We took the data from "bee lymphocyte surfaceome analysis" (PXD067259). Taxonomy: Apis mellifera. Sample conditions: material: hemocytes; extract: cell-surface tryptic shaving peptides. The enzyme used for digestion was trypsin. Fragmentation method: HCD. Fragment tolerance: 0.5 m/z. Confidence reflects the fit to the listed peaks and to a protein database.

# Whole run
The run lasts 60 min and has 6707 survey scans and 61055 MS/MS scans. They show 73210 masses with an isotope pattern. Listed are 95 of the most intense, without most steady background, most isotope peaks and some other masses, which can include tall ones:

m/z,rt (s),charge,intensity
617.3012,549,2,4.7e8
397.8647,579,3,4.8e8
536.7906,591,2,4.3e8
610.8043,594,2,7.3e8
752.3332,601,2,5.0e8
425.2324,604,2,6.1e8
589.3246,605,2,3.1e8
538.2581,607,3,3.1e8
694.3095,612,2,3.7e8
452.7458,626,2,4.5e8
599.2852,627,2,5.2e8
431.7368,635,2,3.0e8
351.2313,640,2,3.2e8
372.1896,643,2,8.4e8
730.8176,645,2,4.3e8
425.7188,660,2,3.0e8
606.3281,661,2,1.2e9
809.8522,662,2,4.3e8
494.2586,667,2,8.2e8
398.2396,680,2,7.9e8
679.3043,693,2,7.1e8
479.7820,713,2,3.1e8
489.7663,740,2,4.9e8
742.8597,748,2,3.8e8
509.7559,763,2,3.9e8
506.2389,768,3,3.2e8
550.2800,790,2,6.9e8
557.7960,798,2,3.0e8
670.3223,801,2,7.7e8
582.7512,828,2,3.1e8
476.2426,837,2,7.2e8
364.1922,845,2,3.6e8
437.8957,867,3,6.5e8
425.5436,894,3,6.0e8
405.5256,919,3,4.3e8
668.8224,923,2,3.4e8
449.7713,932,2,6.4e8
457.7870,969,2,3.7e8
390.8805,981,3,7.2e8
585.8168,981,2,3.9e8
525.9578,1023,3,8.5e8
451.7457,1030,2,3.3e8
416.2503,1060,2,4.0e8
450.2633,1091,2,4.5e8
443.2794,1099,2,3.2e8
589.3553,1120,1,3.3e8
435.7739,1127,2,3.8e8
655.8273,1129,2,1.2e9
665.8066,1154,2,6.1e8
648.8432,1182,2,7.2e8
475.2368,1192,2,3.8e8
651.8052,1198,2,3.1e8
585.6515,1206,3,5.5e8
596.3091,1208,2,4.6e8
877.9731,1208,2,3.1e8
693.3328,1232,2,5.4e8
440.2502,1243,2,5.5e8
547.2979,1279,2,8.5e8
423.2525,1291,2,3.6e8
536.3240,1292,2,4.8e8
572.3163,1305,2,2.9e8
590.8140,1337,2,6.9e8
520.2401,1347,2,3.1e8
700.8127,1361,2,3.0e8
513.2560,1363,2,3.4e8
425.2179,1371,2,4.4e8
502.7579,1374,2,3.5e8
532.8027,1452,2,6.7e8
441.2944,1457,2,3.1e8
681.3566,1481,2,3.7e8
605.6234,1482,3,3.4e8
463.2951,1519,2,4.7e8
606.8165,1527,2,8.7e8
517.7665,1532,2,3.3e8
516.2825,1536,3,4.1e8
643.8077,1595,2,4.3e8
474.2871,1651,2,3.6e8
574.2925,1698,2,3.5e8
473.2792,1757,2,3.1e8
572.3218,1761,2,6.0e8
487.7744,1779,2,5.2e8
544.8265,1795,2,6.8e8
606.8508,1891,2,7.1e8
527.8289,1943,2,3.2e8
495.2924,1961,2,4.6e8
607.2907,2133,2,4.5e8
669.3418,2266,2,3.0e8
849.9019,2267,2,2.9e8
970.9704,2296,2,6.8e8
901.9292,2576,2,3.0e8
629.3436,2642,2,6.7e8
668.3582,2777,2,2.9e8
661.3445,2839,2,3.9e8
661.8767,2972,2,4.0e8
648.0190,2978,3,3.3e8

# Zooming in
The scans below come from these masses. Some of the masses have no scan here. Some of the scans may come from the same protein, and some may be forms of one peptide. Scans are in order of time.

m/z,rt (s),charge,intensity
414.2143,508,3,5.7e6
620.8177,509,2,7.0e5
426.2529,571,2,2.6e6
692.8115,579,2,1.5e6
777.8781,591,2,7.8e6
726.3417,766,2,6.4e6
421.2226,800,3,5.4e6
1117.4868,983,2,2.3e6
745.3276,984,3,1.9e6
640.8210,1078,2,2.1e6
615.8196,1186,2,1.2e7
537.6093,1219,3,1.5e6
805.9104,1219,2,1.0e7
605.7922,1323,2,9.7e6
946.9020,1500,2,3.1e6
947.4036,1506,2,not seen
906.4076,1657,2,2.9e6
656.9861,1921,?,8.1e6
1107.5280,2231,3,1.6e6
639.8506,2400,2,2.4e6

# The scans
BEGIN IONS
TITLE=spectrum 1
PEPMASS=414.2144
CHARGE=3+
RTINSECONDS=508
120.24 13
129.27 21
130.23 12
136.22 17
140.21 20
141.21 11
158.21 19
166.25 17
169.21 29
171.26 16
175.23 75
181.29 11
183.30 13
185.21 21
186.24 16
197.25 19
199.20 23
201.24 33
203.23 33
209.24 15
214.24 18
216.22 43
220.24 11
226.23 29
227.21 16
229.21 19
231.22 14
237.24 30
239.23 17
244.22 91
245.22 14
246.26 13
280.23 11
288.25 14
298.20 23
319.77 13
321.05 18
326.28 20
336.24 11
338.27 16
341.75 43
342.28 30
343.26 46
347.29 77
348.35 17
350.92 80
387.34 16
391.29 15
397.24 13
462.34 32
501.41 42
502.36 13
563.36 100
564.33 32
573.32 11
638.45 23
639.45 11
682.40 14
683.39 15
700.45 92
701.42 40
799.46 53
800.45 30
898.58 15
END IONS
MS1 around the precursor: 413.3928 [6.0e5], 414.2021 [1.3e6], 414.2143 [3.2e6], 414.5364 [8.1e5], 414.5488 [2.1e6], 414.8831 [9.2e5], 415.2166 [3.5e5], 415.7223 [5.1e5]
Matched peaks: y1 +R (175.23), y2 +A (246.26), y3 +T (347.29), y4 +D (462.34), y5 +T (563.36), y6 +H (700.45), y6^2+ (350.92), y7 +V (799.46), y8 +V (898.58), b2 +VN (214.24), b3 +E (343.26), y1-17 (158.21), y2-17 (229.21), y6-17 (683.39), y5 isotope (564.33), y6 isotope (701.42), y7 isotope (800.45)
Ranking: {"VNEVVHTDTAR": "99%"}
From: Uncharacterized protein LOC409665 isoform X1 (LOC409665, A0A7M7MUX1)

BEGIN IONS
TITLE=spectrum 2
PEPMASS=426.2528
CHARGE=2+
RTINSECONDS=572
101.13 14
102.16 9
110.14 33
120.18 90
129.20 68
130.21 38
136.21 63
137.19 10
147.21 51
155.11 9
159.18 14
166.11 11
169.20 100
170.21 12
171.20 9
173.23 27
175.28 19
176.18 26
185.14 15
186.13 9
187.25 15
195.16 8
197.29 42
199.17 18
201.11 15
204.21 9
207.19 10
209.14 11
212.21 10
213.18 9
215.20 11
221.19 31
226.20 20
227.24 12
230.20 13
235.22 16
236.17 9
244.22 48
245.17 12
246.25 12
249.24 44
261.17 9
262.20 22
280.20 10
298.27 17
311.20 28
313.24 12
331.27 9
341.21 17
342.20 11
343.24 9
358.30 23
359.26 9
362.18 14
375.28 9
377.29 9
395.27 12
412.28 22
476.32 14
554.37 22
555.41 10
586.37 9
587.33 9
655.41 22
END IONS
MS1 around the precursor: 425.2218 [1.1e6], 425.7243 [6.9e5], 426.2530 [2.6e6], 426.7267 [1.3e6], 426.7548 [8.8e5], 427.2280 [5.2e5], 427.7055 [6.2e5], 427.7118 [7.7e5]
Matched peaks: y1 +K (147.21), y2 +P (244.22), y3 +N (358.30), y5 +PV (554.37), y6 +T (655.41), b2 +PV (197.29), b3 +T (298.27), b4 +P (395.27), y1-18 (129.20), y2-18 (226.20), b3-18 (280.20), b4-18 (377.29), b5-18 (476.32), a2 (169.20), y5 isotope (555.41)
Ranking: {"PVTPVNPK": "99%"}
From: Uncharacterized protein LOC409665 isoform X1 (LOC409665, A0A7M7MUX1)

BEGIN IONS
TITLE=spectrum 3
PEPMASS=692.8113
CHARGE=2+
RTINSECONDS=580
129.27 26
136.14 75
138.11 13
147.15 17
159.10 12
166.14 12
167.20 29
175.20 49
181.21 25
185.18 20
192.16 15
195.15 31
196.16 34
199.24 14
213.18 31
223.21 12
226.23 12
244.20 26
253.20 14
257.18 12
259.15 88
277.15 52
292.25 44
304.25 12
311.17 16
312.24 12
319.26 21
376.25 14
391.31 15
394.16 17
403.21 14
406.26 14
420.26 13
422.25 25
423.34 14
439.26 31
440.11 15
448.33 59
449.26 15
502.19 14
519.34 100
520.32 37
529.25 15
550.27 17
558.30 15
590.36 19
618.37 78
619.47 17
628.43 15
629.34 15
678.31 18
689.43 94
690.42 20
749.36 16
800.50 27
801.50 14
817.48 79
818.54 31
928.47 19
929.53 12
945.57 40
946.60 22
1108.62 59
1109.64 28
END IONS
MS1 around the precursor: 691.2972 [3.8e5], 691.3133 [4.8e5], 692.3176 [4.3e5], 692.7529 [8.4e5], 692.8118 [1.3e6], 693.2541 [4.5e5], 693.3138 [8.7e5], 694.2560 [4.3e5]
Matched peaks: y1 +R (175.20), y2 +E (304.25), y3 +S (391.31), y4 +G (448.33), y5 +A (519.34), y6 +V (618.37), y7 +A (689.43), y8 +Q (817.48), y9 +Q (945.57), y10 +Y (1108.62), y11^2+ +M(ox) (628.43), b2 +EM(ox) (277.15), y8-17 (800.50), b2-18 (259.15), b3-18 (422.25), b4-18 (550.27), b5-18 (678.31), b6-18 (749.36), imm(Y) (136.14), y4 isotope (449.26), y5 isotope (520.32), y6 isotope (619.47), y7 isotope (690.42), y8-17 isotope (801.50), y8 isotope (818.54), y9 isotope (946.60), y10 isotope (1109.64)
Ranking: {"EM(ox)YQQAVAGSER": "99%"}
From: Uncharacterized protein LOC409665 isoform X1 (LOC409665, A0A7M7MUX1)

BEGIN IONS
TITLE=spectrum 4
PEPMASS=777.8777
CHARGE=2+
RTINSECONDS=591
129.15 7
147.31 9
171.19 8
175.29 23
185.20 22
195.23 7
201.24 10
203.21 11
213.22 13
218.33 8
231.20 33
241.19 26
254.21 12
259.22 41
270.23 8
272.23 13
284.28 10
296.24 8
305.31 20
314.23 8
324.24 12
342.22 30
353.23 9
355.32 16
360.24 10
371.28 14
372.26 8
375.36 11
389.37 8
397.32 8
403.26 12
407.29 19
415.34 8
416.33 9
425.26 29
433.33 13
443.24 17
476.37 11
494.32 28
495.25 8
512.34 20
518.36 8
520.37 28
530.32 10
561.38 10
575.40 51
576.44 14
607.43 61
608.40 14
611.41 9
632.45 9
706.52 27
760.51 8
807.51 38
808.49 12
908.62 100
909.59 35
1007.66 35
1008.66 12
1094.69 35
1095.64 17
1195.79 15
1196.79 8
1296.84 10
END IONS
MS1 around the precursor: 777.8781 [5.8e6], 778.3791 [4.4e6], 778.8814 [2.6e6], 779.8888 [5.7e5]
Matched peaks: y1 +K (147.31), y2 +A (218.33), y3 +S (305.31), y4 +Q (433.33), y5 +S (520.37), y6 +S (607.43), y7 +V (706.52), y8 +T (807.51), y9 +T (908.62), y10 +V (1007.66), y11 +S (1094.69), y12 +T (1195.79), y13 +T (1296.84), b2 +EE (259.22), b3 +T (360.24), y1-18 (129.15), y2-17 (201.24), y4-18 (415.34), y4-17 (416.33), b2-18 (241.19), b3-18 (342.22), b4-18 (443.24), b5-18 (530.32), a2 (231.20), y6 isotope (608.40), y8 isotope (808.49), y9 isotope (909.59), y10 isotope (1008.66), y11 isotope (1095.64), y12 isotope (1196.79)
Ranking: {"EETTSVTTVSSQSAK": "99%"}
From: Uncharacterized protein LOC409665 isoform X1 (LOC409665, A0A7M7MUX1)

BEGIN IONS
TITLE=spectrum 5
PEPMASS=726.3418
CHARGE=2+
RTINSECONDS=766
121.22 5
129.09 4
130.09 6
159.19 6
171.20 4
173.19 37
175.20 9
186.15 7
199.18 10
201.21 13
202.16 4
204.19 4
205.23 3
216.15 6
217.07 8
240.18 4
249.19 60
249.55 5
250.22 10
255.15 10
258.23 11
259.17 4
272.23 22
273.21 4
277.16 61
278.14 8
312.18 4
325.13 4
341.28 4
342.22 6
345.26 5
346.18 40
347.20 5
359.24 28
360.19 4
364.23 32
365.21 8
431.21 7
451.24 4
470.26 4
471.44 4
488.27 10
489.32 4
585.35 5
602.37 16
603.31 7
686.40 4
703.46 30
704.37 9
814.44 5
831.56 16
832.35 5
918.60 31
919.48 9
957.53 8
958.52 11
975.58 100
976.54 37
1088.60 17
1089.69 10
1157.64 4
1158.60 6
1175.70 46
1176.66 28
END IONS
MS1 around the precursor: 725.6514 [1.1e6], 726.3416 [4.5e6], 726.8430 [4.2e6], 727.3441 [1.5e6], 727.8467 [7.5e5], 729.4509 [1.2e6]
Matched peaks: y1 +R (175.20), y2 +P (272.23), y3 +S (359.24), y4 +E (488.27), y5 +N (602.37), y6 +T (703.46), y7 +Q (831.56), y8 +S (918.60), y9 +G (975.58), y10 +L (1088.60), y11 +S (1175.70), b2 +FE (277.16), b3 +S (364.23), y2-17 (255.15), y3-18 (341.28), y3-17 (342.22), y4-18 (470.26), y5-17 (585.35), y6-17 (686.40), y7-17 (814.44), y9-18 (957.53), y9-17 (958.52), y11-18 (1157.64), y11-17 (1158.60), b3-18 (346.18), a2 (249.19), y3 isotope (360.19), b3 isotope (365.21), y4 isotope (489.32), y6 isotope (704.37), y8 isotope (919.48), y9 isotope (976.54), y10 isotope (1089.69), y11 isotope (1176.66)
Ranking: {"FESLGSQTNESPR": "99%"}
From: Uncharacterized protein LOC409665 isoform X1 (LOC409665, A0A7M7MUX1)

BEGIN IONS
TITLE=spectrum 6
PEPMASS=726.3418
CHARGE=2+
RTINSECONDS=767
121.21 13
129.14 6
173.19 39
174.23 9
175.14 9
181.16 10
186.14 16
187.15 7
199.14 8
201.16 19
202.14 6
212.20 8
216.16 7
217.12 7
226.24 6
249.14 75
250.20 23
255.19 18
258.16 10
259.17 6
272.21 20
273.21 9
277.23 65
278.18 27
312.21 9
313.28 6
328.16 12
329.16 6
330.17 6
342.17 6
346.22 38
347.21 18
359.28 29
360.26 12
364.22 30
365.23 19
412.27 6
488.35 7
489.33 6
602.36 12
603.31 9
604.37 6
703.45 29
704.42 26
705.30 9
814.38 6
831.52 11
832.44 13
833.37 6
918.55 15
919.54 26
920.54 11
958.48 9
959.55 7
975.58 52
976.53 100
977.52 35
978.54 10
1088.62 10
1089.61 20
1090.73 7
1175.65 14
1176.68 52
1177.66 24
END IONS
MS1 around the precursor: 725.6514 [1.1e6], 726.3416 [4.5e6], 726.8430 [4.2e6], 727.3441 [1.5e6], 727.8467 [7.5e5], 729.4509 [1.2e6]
Same precursor as scan 5 and at about the same time. Shared peaks include scan 5's y4, y5, y6, y7, y8, y9, y10 and y11.
Matched peaks: y1 +R (175.14), y2 +P (272.21), y3 +S (359.28), y4 +E (488.35), y5 +N (602.36), y6 +T (703.45), y7 +Q (831.52), y8 +S (918.55), y9 +G (975.58), y10 +L (1088.62), y11 +S (1175.65), b2 +FE (277.23), b3 +S (364.22), y2-17 (255.19), y3-17 (342.17), y7-17 (814.38), y9-17 (958.48), b3-18 (346.22), b8-18 (832.44), a2 (249.14), y9-17 isotope (959.55)
Ranking: {"FESLGSQTNESPR": "99%"}
From: Uncharacterized protein LOC409665 isoform X1 (LOC409665, A0A7M7MUX1)

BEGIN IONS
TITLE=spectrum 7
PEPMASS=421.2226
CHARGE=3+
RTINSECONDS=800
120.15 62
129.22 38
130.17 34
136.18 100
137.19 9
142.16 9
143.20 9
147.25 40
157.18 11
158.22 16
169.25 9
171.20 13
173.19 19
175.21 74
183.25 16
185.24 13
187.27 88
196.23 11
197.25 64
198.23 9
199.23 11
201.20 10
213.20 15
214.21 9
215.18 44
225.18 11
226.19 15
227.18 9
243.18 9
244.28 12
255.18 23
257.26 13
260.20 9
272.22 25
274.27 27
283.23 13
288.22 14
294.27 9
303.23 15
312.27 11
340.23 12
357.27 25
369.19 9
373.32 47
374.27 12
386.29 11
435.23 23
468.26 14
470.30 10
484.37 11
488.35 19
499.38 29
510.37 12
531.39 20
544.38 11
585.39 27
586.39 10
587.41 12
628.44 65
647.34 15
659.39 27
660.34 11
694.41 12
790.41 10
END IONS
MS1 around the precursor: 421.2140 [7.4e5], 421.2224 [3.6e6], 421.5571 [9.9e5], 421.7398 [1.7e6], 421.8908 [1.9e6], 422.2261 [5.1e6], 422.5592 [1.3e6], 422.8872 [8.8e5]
Matched peaks: y1 +R (175.21), y2 +V (274.27), y3 +V (373.32), y3^2+ (187.27), y4 +D (488.35), y5 +P (585.39), y8^2+ +YRD (510.37), b2 +EI (243.18), y1-18 (157.18), y2-17 (257.26), y4-18 (470.30), b2-18 (225.18), b5-18 (659.39), a2 (215.18), b4-18 or b9^2+ (544.38), imm(Y) (136.18), y3 isotope (374.27), y5 isotope (586.39), b5-18 isotope (660.34)
Ranking: {"EIYRDPDVVR": "99%"}
From: Uncharacterized protein LOC409665 isoform X1 (LOC409665, A0A7M7MUX1)

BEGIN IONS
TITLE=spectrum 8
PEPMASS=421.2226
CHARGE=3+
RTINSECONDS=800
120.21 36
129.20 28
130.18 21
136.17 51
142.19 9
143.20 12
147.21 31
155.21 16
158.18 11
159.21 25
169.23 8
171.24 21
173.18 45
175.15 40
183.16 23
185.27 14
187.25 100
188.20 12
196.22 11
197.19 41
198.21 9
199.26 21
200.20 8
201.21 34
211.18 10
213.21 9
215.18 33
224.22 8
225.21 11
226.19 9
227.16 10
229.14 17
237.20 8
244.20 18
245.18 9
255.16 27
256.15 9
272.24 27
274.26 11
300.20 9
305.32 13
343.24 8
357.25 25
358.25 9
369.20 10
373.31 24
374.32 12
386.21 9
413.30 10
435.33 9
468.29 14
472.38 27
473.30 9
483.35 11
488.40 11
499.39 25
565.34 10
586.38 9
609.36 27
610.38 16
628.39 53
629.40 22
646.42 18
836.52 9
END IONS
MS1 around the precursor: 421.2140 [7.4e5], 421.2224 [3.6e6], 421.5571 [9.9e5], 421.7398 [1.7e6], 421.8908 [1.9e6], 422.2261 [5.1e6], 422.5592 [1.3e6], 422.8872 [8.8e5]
Same precursor as scan 7 and at about the same time. Shared peaks include that scan's y1, y2, y3, y3^2+ and y4.
Matched peaks: y1 +R (175.15), y2 +V (274.26), y3 +V (373.31), y3^2+ (187.25), y4 +D (488.40), b2-18 (225.21), a2 (215.18), imm(Y) (136.17)
Ranking: {"EIYRDPDVVR": "90%"}
From: Uncharacterized protein LOC409665 isoform X1 (LOC409665, A0A7M7MUX1)

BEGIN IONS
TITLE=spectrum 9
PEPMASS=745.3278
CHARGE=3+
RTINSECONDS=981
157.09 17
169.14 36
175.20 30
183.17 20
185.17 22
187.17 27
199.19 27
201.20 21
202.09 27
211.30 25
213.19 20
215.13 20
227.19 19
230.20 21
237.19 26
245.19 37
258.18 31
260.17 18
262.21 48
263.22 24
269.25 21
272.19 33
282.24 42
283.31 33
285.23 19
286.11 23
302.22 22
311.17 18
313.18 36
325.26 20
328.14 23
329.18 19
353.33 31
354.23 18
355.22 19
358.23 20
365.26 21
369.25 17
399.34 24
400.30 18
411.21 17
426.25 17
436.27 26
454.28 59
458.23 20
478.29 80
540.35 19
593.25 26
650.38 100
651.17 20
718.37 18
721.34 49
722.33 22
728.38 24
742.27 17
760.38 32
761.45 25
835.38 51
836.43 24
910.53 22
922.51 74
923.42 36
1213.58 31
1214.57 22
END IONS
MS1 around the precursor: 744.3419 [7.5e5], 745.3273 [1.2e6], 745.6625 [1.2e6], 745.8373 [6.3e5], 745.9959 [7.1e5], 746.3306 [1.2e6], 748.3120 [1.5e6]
Matched peaks: y1 +R (175.20), y2 +S (262.21), y4 +SE (478.29), y5 +D (593.25), y6 +G (650.38), y7 +A (721.34), y8 +N (835.38), b2 +AP (169.14), b3 +L (282.24), b4 +A (353.33), b5 +T (454.28), b9 (910.53), b12 +TSD (1213.58), y2-17 (245.19), y14-18^2+ (718.37), b5-18 (436.27), a4 (325.26), y9 or b19^2+ (922.51), y7 isotope (722.33), y8 isotope (836.43), b12 isotope (1214.57)
Ranking: {"APLATPDDETSDVSNAGDSESR": "99%"}
From: Uncharacterized protein LOC409665 isoform X1 (LOC409665, A0A7M7MUX1)

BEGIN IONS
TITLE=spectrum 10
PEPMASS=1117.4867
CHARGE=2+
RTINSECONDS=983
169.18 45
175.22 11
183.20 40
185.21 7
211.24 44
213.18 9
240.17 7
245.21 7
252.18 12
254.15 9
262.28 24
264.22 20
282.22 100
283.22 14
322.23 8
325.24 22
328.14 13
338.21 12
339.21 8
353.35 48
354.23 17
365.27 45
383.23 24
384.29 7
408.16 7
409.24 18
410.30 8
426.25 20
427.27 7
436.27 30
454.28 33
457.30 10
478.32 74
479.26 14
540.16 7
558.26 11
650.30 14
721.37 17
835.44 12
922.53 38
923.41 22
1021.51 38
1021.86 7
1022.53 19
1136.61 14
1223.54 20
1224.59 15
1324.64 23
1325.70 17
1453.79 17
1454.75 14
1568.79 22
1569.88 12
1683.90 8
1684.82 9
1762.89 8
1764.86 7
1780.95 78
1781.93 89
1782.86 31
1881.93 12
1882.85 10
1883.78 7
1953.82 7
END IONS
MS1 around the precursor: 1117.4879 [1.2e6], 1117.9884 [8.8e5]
Same neutral mass as scan 9, in a different charge state and at about the same time. Shared peaks include that scan's b4, b5, y1, y2, y4, y6, y7 and y8.
Matched peaks: y1 +R (175.22), y2 +S (262.28), y4 +SE (478.32), y6 +GD (650.30), y7 +A (721.37), y8 +N (835.44), y9 +S (922.53), y10 +V (1021.51), y11 +D (1136.61), y12 +S (1223.54), y13 +T (1324.64), y14 +E (1453.79), y15 +D (1568.79), y16 +D (1683.90), y17 +P (1780.95), y18 +T (1881.93), b2 +AP (169.18), b3 +L (282.22), b4 +A (353.35), b5 +T (454.28), y2-17 (245.21), b3-18 (264.22), b5-18 (436.27), a3 (254.15), a4 (325.24), b4 isotope (354.23), y4 isotope (479.26), y9 isotope (923.41), y12 isotope (1224.59), y13 isotope (1325.70), y14 isotope (1454.75), y15 isotope (1569.88), y16 isotope (1684.82), y17 isotope (1781.93), y18 isotope (1882.85)
Ranking: {"APLATPDDETSDVSNAGDSESR": "99%"}
From: Uncharacterized protein LOC409665 isoform X1 (LOC409665, A0A7M7MUX1)

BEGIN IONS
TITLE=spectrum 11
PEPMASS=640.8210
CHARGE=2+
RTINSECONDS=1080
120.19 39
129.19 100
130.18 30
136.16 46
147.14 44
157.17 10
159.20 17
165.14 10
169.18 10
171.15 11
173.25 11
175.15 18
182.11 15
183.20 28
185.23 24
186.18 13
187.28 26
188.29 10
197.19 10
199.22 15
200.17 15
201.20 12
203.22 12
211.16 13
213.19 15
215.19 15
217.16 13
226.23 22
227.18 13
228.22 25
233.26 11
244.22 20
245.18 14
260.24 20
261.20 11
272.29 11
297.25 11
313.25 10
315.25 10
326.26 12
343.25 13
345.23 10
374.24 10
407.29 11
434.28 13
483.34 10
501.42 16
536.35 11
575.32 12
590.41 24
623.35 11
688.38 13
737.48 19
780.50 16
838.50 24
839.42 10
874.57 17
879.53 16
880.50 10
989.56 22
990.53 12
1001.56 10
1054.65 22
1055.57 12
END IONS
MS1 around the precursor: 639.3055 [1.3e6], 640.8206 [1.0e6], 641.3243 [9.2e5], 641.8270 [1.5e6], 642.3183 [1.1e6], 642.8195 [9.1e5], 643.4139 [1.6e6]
Matched peaks: y1 +K (147.14), y2 +L (260.24), y3 +F (407.29), y4 +E (536.35), y5^2+ +D (326.26), y6 +E (780.50), y7 +V (879.53), b2 +AS (159.20), b5 +DKV (501.42), b8 +EDE (874.57), y1-18 (129.19), b5-18 (483.34), a4 (374.24), imm(F) (120.19), y7 isotope (880.50)
Ranking: {"ASDKVEDEFLK": "99%"}
From: Uncharacterized protein LOC409665 isoform X1 (LOC409665, A0A7M7MUX1)

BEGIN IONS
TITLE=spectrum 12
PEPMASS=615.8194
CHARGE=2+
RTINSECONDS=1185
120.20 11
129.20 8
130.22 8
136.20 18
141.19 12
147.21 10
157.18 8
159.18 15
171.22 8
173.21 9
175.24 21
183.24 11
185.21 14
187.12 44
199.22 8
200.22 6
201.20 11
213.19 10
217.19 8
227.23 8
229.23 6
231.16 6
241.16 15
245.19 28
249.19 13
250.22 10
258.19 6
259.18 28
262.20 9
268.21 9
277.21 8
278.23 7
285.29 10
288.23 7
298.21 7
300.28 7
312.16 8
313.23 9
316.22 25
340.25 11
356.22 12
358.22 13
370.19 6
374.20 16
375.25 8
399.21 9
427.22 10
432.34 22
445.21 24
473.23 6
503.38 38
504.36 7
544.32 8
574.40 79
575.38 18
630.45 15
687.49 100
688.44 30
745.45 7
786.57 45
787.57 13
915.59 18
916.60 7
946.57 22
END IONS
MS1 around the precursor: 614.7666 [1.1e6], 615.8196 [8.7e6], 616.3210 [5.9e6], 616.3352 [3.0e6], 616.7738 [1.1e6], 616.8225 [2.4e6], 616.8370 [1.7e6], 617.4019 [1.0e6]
Matched peaks: y1 +R (175.24), y2 +S (262.20), y4 +GI (432.34), y5 +A (503.38), y6 +A (574.40), y7 +I (687.49), y8 +V (786.57), y9 +E (915.59), b2 +AD (187.12), b3 +E (316.22), b4 +E (445.21), b5 +V (544.32), y1-18 (157.18), y2-17 (245.19), b3-18 (298.21), b4-18 (427.22), a2 (159.18), a3 (288.23), y5 isotope (504.36), y6 isotope (575.38), y7 isotope (688.44), y8 isotope (787.57), y9 isotope (916.60)
Ranking: {"ADEEVIAAGISR": "99%"}
From: Uncharacterized protein LOC409665 isoform X1 (LOC409665, A0A7M7MUX1)

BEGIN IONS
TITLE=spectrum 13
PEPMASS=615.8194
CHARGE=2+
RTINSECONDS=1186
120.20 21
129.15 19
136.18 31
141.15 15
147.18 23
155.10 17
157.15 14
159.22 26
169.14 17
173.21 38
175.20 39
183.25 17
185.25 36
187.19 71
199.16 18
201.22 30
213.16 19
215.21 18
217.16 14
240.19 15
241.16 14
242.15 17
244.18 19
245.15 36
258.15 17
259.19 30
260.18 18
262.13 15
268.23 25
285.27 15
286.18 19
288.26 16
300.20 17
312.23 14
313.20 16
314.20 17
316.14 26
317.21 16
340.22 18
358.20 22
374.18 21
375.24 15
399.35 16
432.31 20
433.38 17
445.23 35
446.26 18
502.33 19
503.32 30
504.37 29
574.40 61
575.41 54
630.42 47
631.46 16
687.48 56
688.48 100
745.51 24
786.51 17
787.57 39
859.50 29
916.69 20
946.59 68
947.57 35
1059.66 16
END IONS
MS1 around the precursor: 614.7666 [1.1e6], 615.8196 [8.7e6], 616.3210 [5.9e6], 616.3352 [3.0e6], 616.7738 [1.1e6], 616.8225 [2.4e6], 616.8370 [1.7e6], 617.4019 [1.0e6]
Same precursor as scan 12 and at about the same time. Shared peaks include scan 12's b4, y1, y2, y4, y5, y6, y7 and y8.
Matched peaks: y1 +R (175.20), y2 +S (262.13), y4 +GI (432.31), y5 +A (503.32), y6 +A (574.40), y7 +I (687.48), y8 +V (786.51), b2 +AD (187.19), b3 +E (316.14), b4 +E (445.23), y1-18 (157.15), y2-18 (244.18), y2-17 (245.15), b2-18 (169.14), a2 (159.22)
Ranking: {"ADEEVIAAGISR": "99%"}
From: Uncharacterized protein LOC409665 isoform X1 (LOC409665, A0A7M7MUX1)

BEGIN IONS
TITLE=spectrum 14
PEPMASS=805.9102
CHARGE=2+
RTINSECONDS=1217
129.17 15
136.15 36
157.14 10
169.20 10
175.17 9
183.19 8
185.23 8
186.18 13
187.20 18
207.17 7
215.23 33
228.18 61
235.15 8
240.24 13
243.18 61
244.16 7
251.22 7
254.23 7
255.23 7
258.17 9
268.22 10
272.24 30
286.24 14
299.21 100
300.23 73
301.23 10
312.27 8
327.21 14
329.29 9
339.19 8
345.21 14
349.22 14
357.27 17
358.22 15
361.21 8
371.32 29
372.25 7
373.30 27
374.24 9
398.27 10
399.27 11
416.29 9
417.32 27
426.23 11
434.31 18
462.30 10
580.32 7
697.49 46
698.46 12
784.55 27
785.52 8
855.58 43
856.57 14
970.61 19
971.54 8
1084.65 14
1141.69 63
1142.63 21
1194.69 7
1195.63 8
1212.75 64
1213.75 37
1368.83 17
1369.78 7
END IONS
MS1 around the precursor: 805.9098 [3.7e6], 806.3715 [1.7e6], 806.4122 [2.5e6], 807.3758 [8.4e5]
Matched peaks: y1 +R (175.17), y3 +TP (373.30), y6 +PNL (697.49), y7 +S (784.55), y8 +A (855.58), y9 +D (970.61), y10 +N (1084.65), y11 +G (1141.69), y12 +A (1212.75), y14 +GV (1368.83), b2 +IE (243.18), b4 +GV (399.27), y1-18 (157.14), y2-18 (254.23), y12-18 (1194.69), y12-17 (1195.63), a2 (215.23), a4 (371.32), y2 or a3 (272.24), y3 isotope (374.24), y6 isotope (698.46), y7 isotope (785.52), y8 isotope (856.57), y9 isotope (971.54), y11 isotope (1142.63), y12 isotope (1213.75), y14 isotope (1369.78)
Ranking: {"IEGVAGNDASPNLTPR": "99%"}
From: Uncharacterized protein LOC409665 isoform X1 (LOC409665, A0A7M7MUX1)

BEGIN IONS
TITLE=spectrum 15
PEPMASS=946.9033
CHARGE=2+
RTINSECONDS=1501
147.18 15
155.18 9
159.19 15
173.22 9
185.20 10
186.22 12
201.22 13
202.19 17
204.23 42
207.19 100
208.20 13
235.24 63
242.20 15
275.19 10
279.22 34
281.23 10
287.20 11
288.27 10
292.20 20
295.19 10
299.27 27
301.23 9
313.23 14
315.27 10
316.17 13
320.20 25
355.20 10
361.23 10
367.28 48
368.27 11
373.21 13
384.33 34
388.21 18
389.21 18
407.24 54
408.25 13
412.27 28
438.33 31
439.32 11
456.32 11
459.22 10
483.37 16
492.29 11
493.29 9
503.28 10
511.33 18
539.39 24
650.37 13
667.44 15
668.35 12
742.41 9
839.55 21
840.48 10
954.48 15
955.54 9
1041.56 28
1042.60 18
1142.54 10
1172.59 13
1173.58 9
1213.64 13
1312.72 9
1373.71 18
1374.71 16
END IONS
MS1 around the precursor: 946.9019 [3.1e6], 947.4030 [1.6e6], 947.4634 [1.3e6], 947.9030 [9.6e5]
Matched peaks: y1 +K (147.18), y2 +G (204.23), y3 +Y (367.28), y4 +A (438.33), y5 +T (539.39), y6 +Q (667.44), y8 +GD (839.55), y9 +D (954.48), y10 +S (1041.56), y11 +M (1172.59), y13 +SN (1373.71), b2 +SF (235.24), b3 +G (292.20), b4 +D (407.24), y2-18 (186.22), y6-17 (650.37), b4-18 (389.21), a2 (207.19), a5 (492.29), y3 isotope (368.27), b4 isotope (408.25), y4 isotope (439.32), y8 isotope (840.48), y9 isotope (955.54), y10 isotope (1042.60), y11 isotope (1173.58), y13 isotope (1374.71)
Ranking: {"SFGDISNMSDGDQTAYGK": "99%"}
From: Uncharacterized protein LOC409665 isoform X1 (LOC409665, A0A7M7MUX1)

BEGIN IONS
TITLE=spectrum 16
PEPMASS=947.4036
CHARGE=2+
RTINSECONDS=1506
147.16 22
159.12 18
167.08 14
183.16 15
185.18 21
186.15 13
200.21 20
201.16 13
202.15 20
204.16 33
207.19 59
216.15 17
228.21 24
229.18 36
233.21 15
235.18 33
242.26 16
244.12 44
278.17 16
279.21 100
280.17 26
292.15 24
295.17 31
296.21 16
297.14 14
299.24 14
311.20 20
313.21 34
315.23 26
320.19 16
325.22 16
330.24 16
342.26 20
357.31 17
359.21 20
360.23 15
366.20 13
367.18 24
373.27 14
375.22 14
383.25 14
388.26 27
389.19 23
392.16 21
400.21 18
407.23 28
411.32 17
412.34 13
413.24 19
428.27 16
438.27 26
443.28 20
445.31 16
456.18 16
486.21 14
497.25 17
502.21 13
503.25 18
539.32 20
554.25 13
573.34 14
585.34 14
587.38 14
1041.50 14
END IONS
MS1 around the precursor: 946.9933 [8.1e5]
Matched peaks: y1 +K (147.16), y2 +G (204.16), y3 +Y (367.18), y4 +A (438.27), y5 +T (539.32), y10 (1041.50), b2 +SF (235.18), b3 +G (292.15), b4 +D (407.23), b5-18 (502.21), a2 (207.19)
Ranking: {"SFGDISNMSDGDQTAYGK as its M+1 isotope": "99%"}
From: Uncharacterized protein LOC409665 isoform X1 (LOC409665, A0A7M7MUX1)

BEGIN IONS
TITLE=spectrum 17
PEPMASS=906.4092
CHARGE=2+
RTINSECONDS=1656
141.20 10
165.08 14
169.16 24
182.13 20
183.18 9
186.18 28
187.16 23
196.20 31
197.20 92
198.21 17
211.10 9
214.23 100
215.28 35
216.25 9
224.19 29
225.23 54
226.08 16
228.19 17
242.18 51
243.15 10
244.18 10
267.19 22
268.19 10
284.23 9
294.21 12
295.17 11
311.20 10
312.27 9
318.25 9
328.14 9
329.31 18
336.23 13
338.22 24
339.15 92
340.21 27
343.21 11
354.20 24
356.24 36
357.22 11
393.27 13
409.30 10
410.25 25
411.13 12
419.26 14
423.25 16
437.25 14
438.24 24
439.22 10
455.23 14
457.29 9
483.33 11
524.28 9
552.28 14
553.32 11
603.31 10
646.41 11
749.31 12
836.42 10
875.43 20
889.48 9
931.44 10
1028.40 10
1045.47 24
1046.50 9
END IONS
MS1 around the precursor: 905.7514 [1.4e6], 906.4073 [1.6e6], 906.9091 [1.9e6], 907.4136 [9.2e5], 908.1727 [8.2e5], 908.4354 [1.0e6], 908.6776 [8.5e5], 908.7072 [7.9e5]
Matched peaks: y1 +Y (182.13), y4 +STL (483.33), y6 +HE (749.31), y7 +S (836.42), b2 +QL (242.18), b3 +N (356.24), b4 +V (455.23), b2-18 (224.19), b2-17 (225.23), b3-18 (338.22), b3-17 (339.15), b4-18 (437.25), b4-17 (438.24), b5-18 (552.28), b9-18 (1045.47), a2 (214.23), a3 (328.14), b3 isotope (357.22)
Ranking: {"QLNVDNYESHESTLY": "99%"}
From: Uncharacterized protein LOC409665 isoform X1 (LOC409665, A0A7M7MUX1)

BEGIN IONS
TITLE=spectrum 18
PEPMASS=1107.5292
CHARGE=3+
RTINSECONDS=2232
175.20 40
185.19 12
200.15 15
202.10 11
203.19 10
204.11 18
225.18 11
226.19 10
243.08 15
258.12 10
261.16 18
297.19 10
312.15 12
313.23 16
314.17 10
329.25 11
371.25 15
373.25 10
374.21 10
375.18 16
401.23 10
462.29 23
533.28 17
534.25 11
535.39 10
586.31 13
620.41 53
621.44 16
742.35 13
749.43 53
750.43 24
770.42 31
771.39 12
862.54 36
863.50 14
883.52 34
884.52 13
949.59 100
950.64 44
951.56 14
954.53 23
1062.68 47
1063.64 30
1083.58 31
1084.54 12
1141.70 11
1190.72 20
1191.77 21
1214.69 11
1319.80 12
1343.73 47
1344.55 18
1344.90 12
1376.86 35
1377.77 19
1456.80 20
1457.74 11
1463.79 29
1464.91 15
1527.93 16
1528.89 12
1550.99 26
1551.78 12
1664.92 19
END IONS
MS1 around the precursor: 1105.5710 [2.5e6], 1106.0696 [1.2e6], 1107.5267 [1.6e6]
Matched peaks: y1 +R (175.20), y4 +SSL (462.29), y5 +A (533.28), y6 +S (620.41), y7 +E (749.43), y8 +I (862.54), y9 +S (949.59), y10 +L (1062.68), y11 +Q (1190.72), y12 +E (1319.80), y13 +G (1376.86), y14 +S (1463.79), y16 +NS (1664.92), b7 (770.42), b8 +I (883.52), b9 +A (954.53), b10 +E (1083.58), b11 +M (1214.69), b12 +E (1343.73), b14 +IA (1527.93), b2-18 (185.19), b4-18 (373.25), y3 or y7^2+ (375.18), y15 or y29-17^2+ (1550.99), y6 isotope (621.44), y7 isotope (750.43), b7 isotope (771.39), y8 isotope (863.50), b8 isotope (884.52), y9 isotope (950.64), y10 isotope (1063.64), b10 isotope (1084.54), b12 isotope (1344.55), y13 isotope (1377.77), y14 isotope (1464.91), b14 isotope (1528.89)
Ranking: {"TTTSNQHIAEMEIAQNSSGEQLSIESASSLR as its M+1 isotope": "99%"}
From: Uncharacterized protein LOC409665 isoform X1 (LOC409665, A0A7M7MUX1)

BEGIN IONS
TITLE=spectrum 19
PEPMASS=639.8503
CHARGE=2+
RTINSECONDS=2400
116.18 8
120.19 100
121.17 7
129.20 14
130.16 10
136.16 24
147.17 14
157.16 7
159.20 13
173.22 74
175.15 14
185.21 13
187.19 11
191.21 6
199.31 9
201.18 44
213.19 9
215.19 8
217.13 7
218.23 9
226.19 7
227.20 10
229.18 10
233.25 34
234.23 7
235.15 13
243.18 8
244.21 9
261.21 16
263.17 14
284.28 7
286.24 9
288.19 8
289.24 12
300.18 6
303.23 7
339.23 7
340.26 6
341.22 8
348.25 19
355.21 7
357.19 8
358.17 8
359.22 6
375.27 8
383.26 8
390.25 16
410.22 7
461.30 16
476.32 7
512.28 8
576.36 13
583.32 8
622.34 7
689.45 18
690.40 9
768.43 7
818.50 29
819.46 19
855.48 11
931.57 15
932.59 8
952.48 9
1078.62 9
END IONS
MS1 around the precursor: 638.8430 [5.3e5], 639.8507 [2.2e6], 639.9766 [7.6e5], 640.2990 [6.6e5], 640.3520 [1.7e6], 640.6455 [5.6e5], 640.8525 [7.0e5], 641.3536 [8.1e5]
Matched peaks: y1 +K (147.17), y2 +A (218.23), y3 +A (289.24), y4 +T (390.25), y6 +DA (576.36), y7 +L (689.45), y9 +LE (931.57), y10 +F (1078.62), b2 +SL (201.18), b3 +F (348.25), y1-18 (129.20), a2 (173.22), y5 or b4 (461.30), y8 or b7 (818.50), imm(F) (120.19), y7 isotope (690.40), y9 isotope (932.59)
Ranking: {"SLFLELDATAAK": "99%"}
From: Uncharacterized protein LOC409665 isoform X1 (LOC409665, A0A7M7MUX1)

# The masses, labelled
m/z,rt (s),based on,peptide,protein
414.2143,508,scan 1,VNEVVHTDTAR,Uncharacterized protein LOC409665 isoform X1 (A0A7M7MUX1)
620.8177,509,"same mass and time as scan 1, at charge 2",VNEVVHTDTAR,Uncharacterized protein LOC409665 isoform X1 (A0A7M7MUX1)
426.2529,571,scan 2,PVTPVNPK,Uncharacterized protein LOC409665 isoform X1 (A0A7M7MUX1)
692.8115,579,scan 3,EM(ox)YQQAVAGSER,Uncharacterized protein LOC409665 isoform X1 (A0A7M7MUX1)
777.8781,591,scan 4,EETTSVTTVSSQSAK,Uncharacterized protein LOC409665 isoform X1 (A0A7M7MUX1)
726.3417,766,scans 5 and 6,FESLGSQTNESPR,Uncharacterized protein LOC409665 isoform X1 (A0A7M7MUX1)
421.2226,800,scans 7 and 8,EIYRDPDVVR,Uncharacterized protein LOC409665 isoform X1 (A0A7M7MUX1)
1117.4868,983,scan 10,APLATPDDETSDVSNAGDSESR,Uncharacterized protein LOC409665 isoform X1 (A0A7M7MUX1)
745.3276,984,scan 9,APLATPDDETSDVSNAGDSESR,Uncharacterized protein LOC409665 isoform X1 (A0A7M7MUX1)
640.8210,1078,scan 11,ASDKVEDEFLK,Uncharacterized protein LOC409665 isoform X1 (A0A7M7MUX1)
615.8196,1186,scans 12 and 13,ADEEVIAAGISR,Uncharacterized protein LOC409665 isoform X1 (A0A7M7MUX1)
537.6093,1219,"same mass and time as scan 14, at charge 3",IEGVAGNDASPNLTPR,Uncharacterized protein LOC409665 isoform X1 (A0A7M7MUX1)
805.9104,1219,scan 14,IEGVAGNDASPNLTPR,Uncharacterized protein LOC409665 isoform X1 (A0A7M7MUX1)
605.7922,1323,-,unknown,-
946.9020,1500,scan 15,SFGDISNMSDGDQTAYGK,Uncharacterized protein LOC409665 isoform X1 (A0A7M7MUX1)
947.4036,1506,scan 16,SFGDISNMSDGDQTAYGK as its M+1 isotope,Uncharacterized protein LOC409665 isoform X1 (A0A7M7MUX1)
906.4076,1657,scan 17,QLNVDNYESHESTLY,Uncharacterized protein LOC409665 isoform X1 (A0A7M7MUX1)
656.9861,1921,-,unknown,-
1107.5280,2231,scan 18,TTTSNQHIAEMEIAQNSSGEQLSIESASSLR as its M+1 isotope,Uncharacterized protein LOC409665 isoform X1 (A0A7M7MUX1)
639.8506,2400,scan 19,SLFLELDATAAK,Uncharacterized protein LOC409665 isoform X1 (A0A7M7MUX1)

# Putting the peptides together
- Scans 1, 2, 3, 4, 5, 6, 7, 8, 9, 10, 11, 12, 13, 14, 15, 16, 17, 18 and 19: 14 peptides of Uncharacterized protein LOC409665 isoform X1 (LOC409665, A0A7M7MUX1). These scans cover residues 640-676, 686-701, 790-807, 949-963, 1165-1176, 1221-1232, 1236-1247, 1251-1258, 1335-1344, 1349-1359, 1430-1440, 1465-1495 and 1498-1510 of its 1625 residues.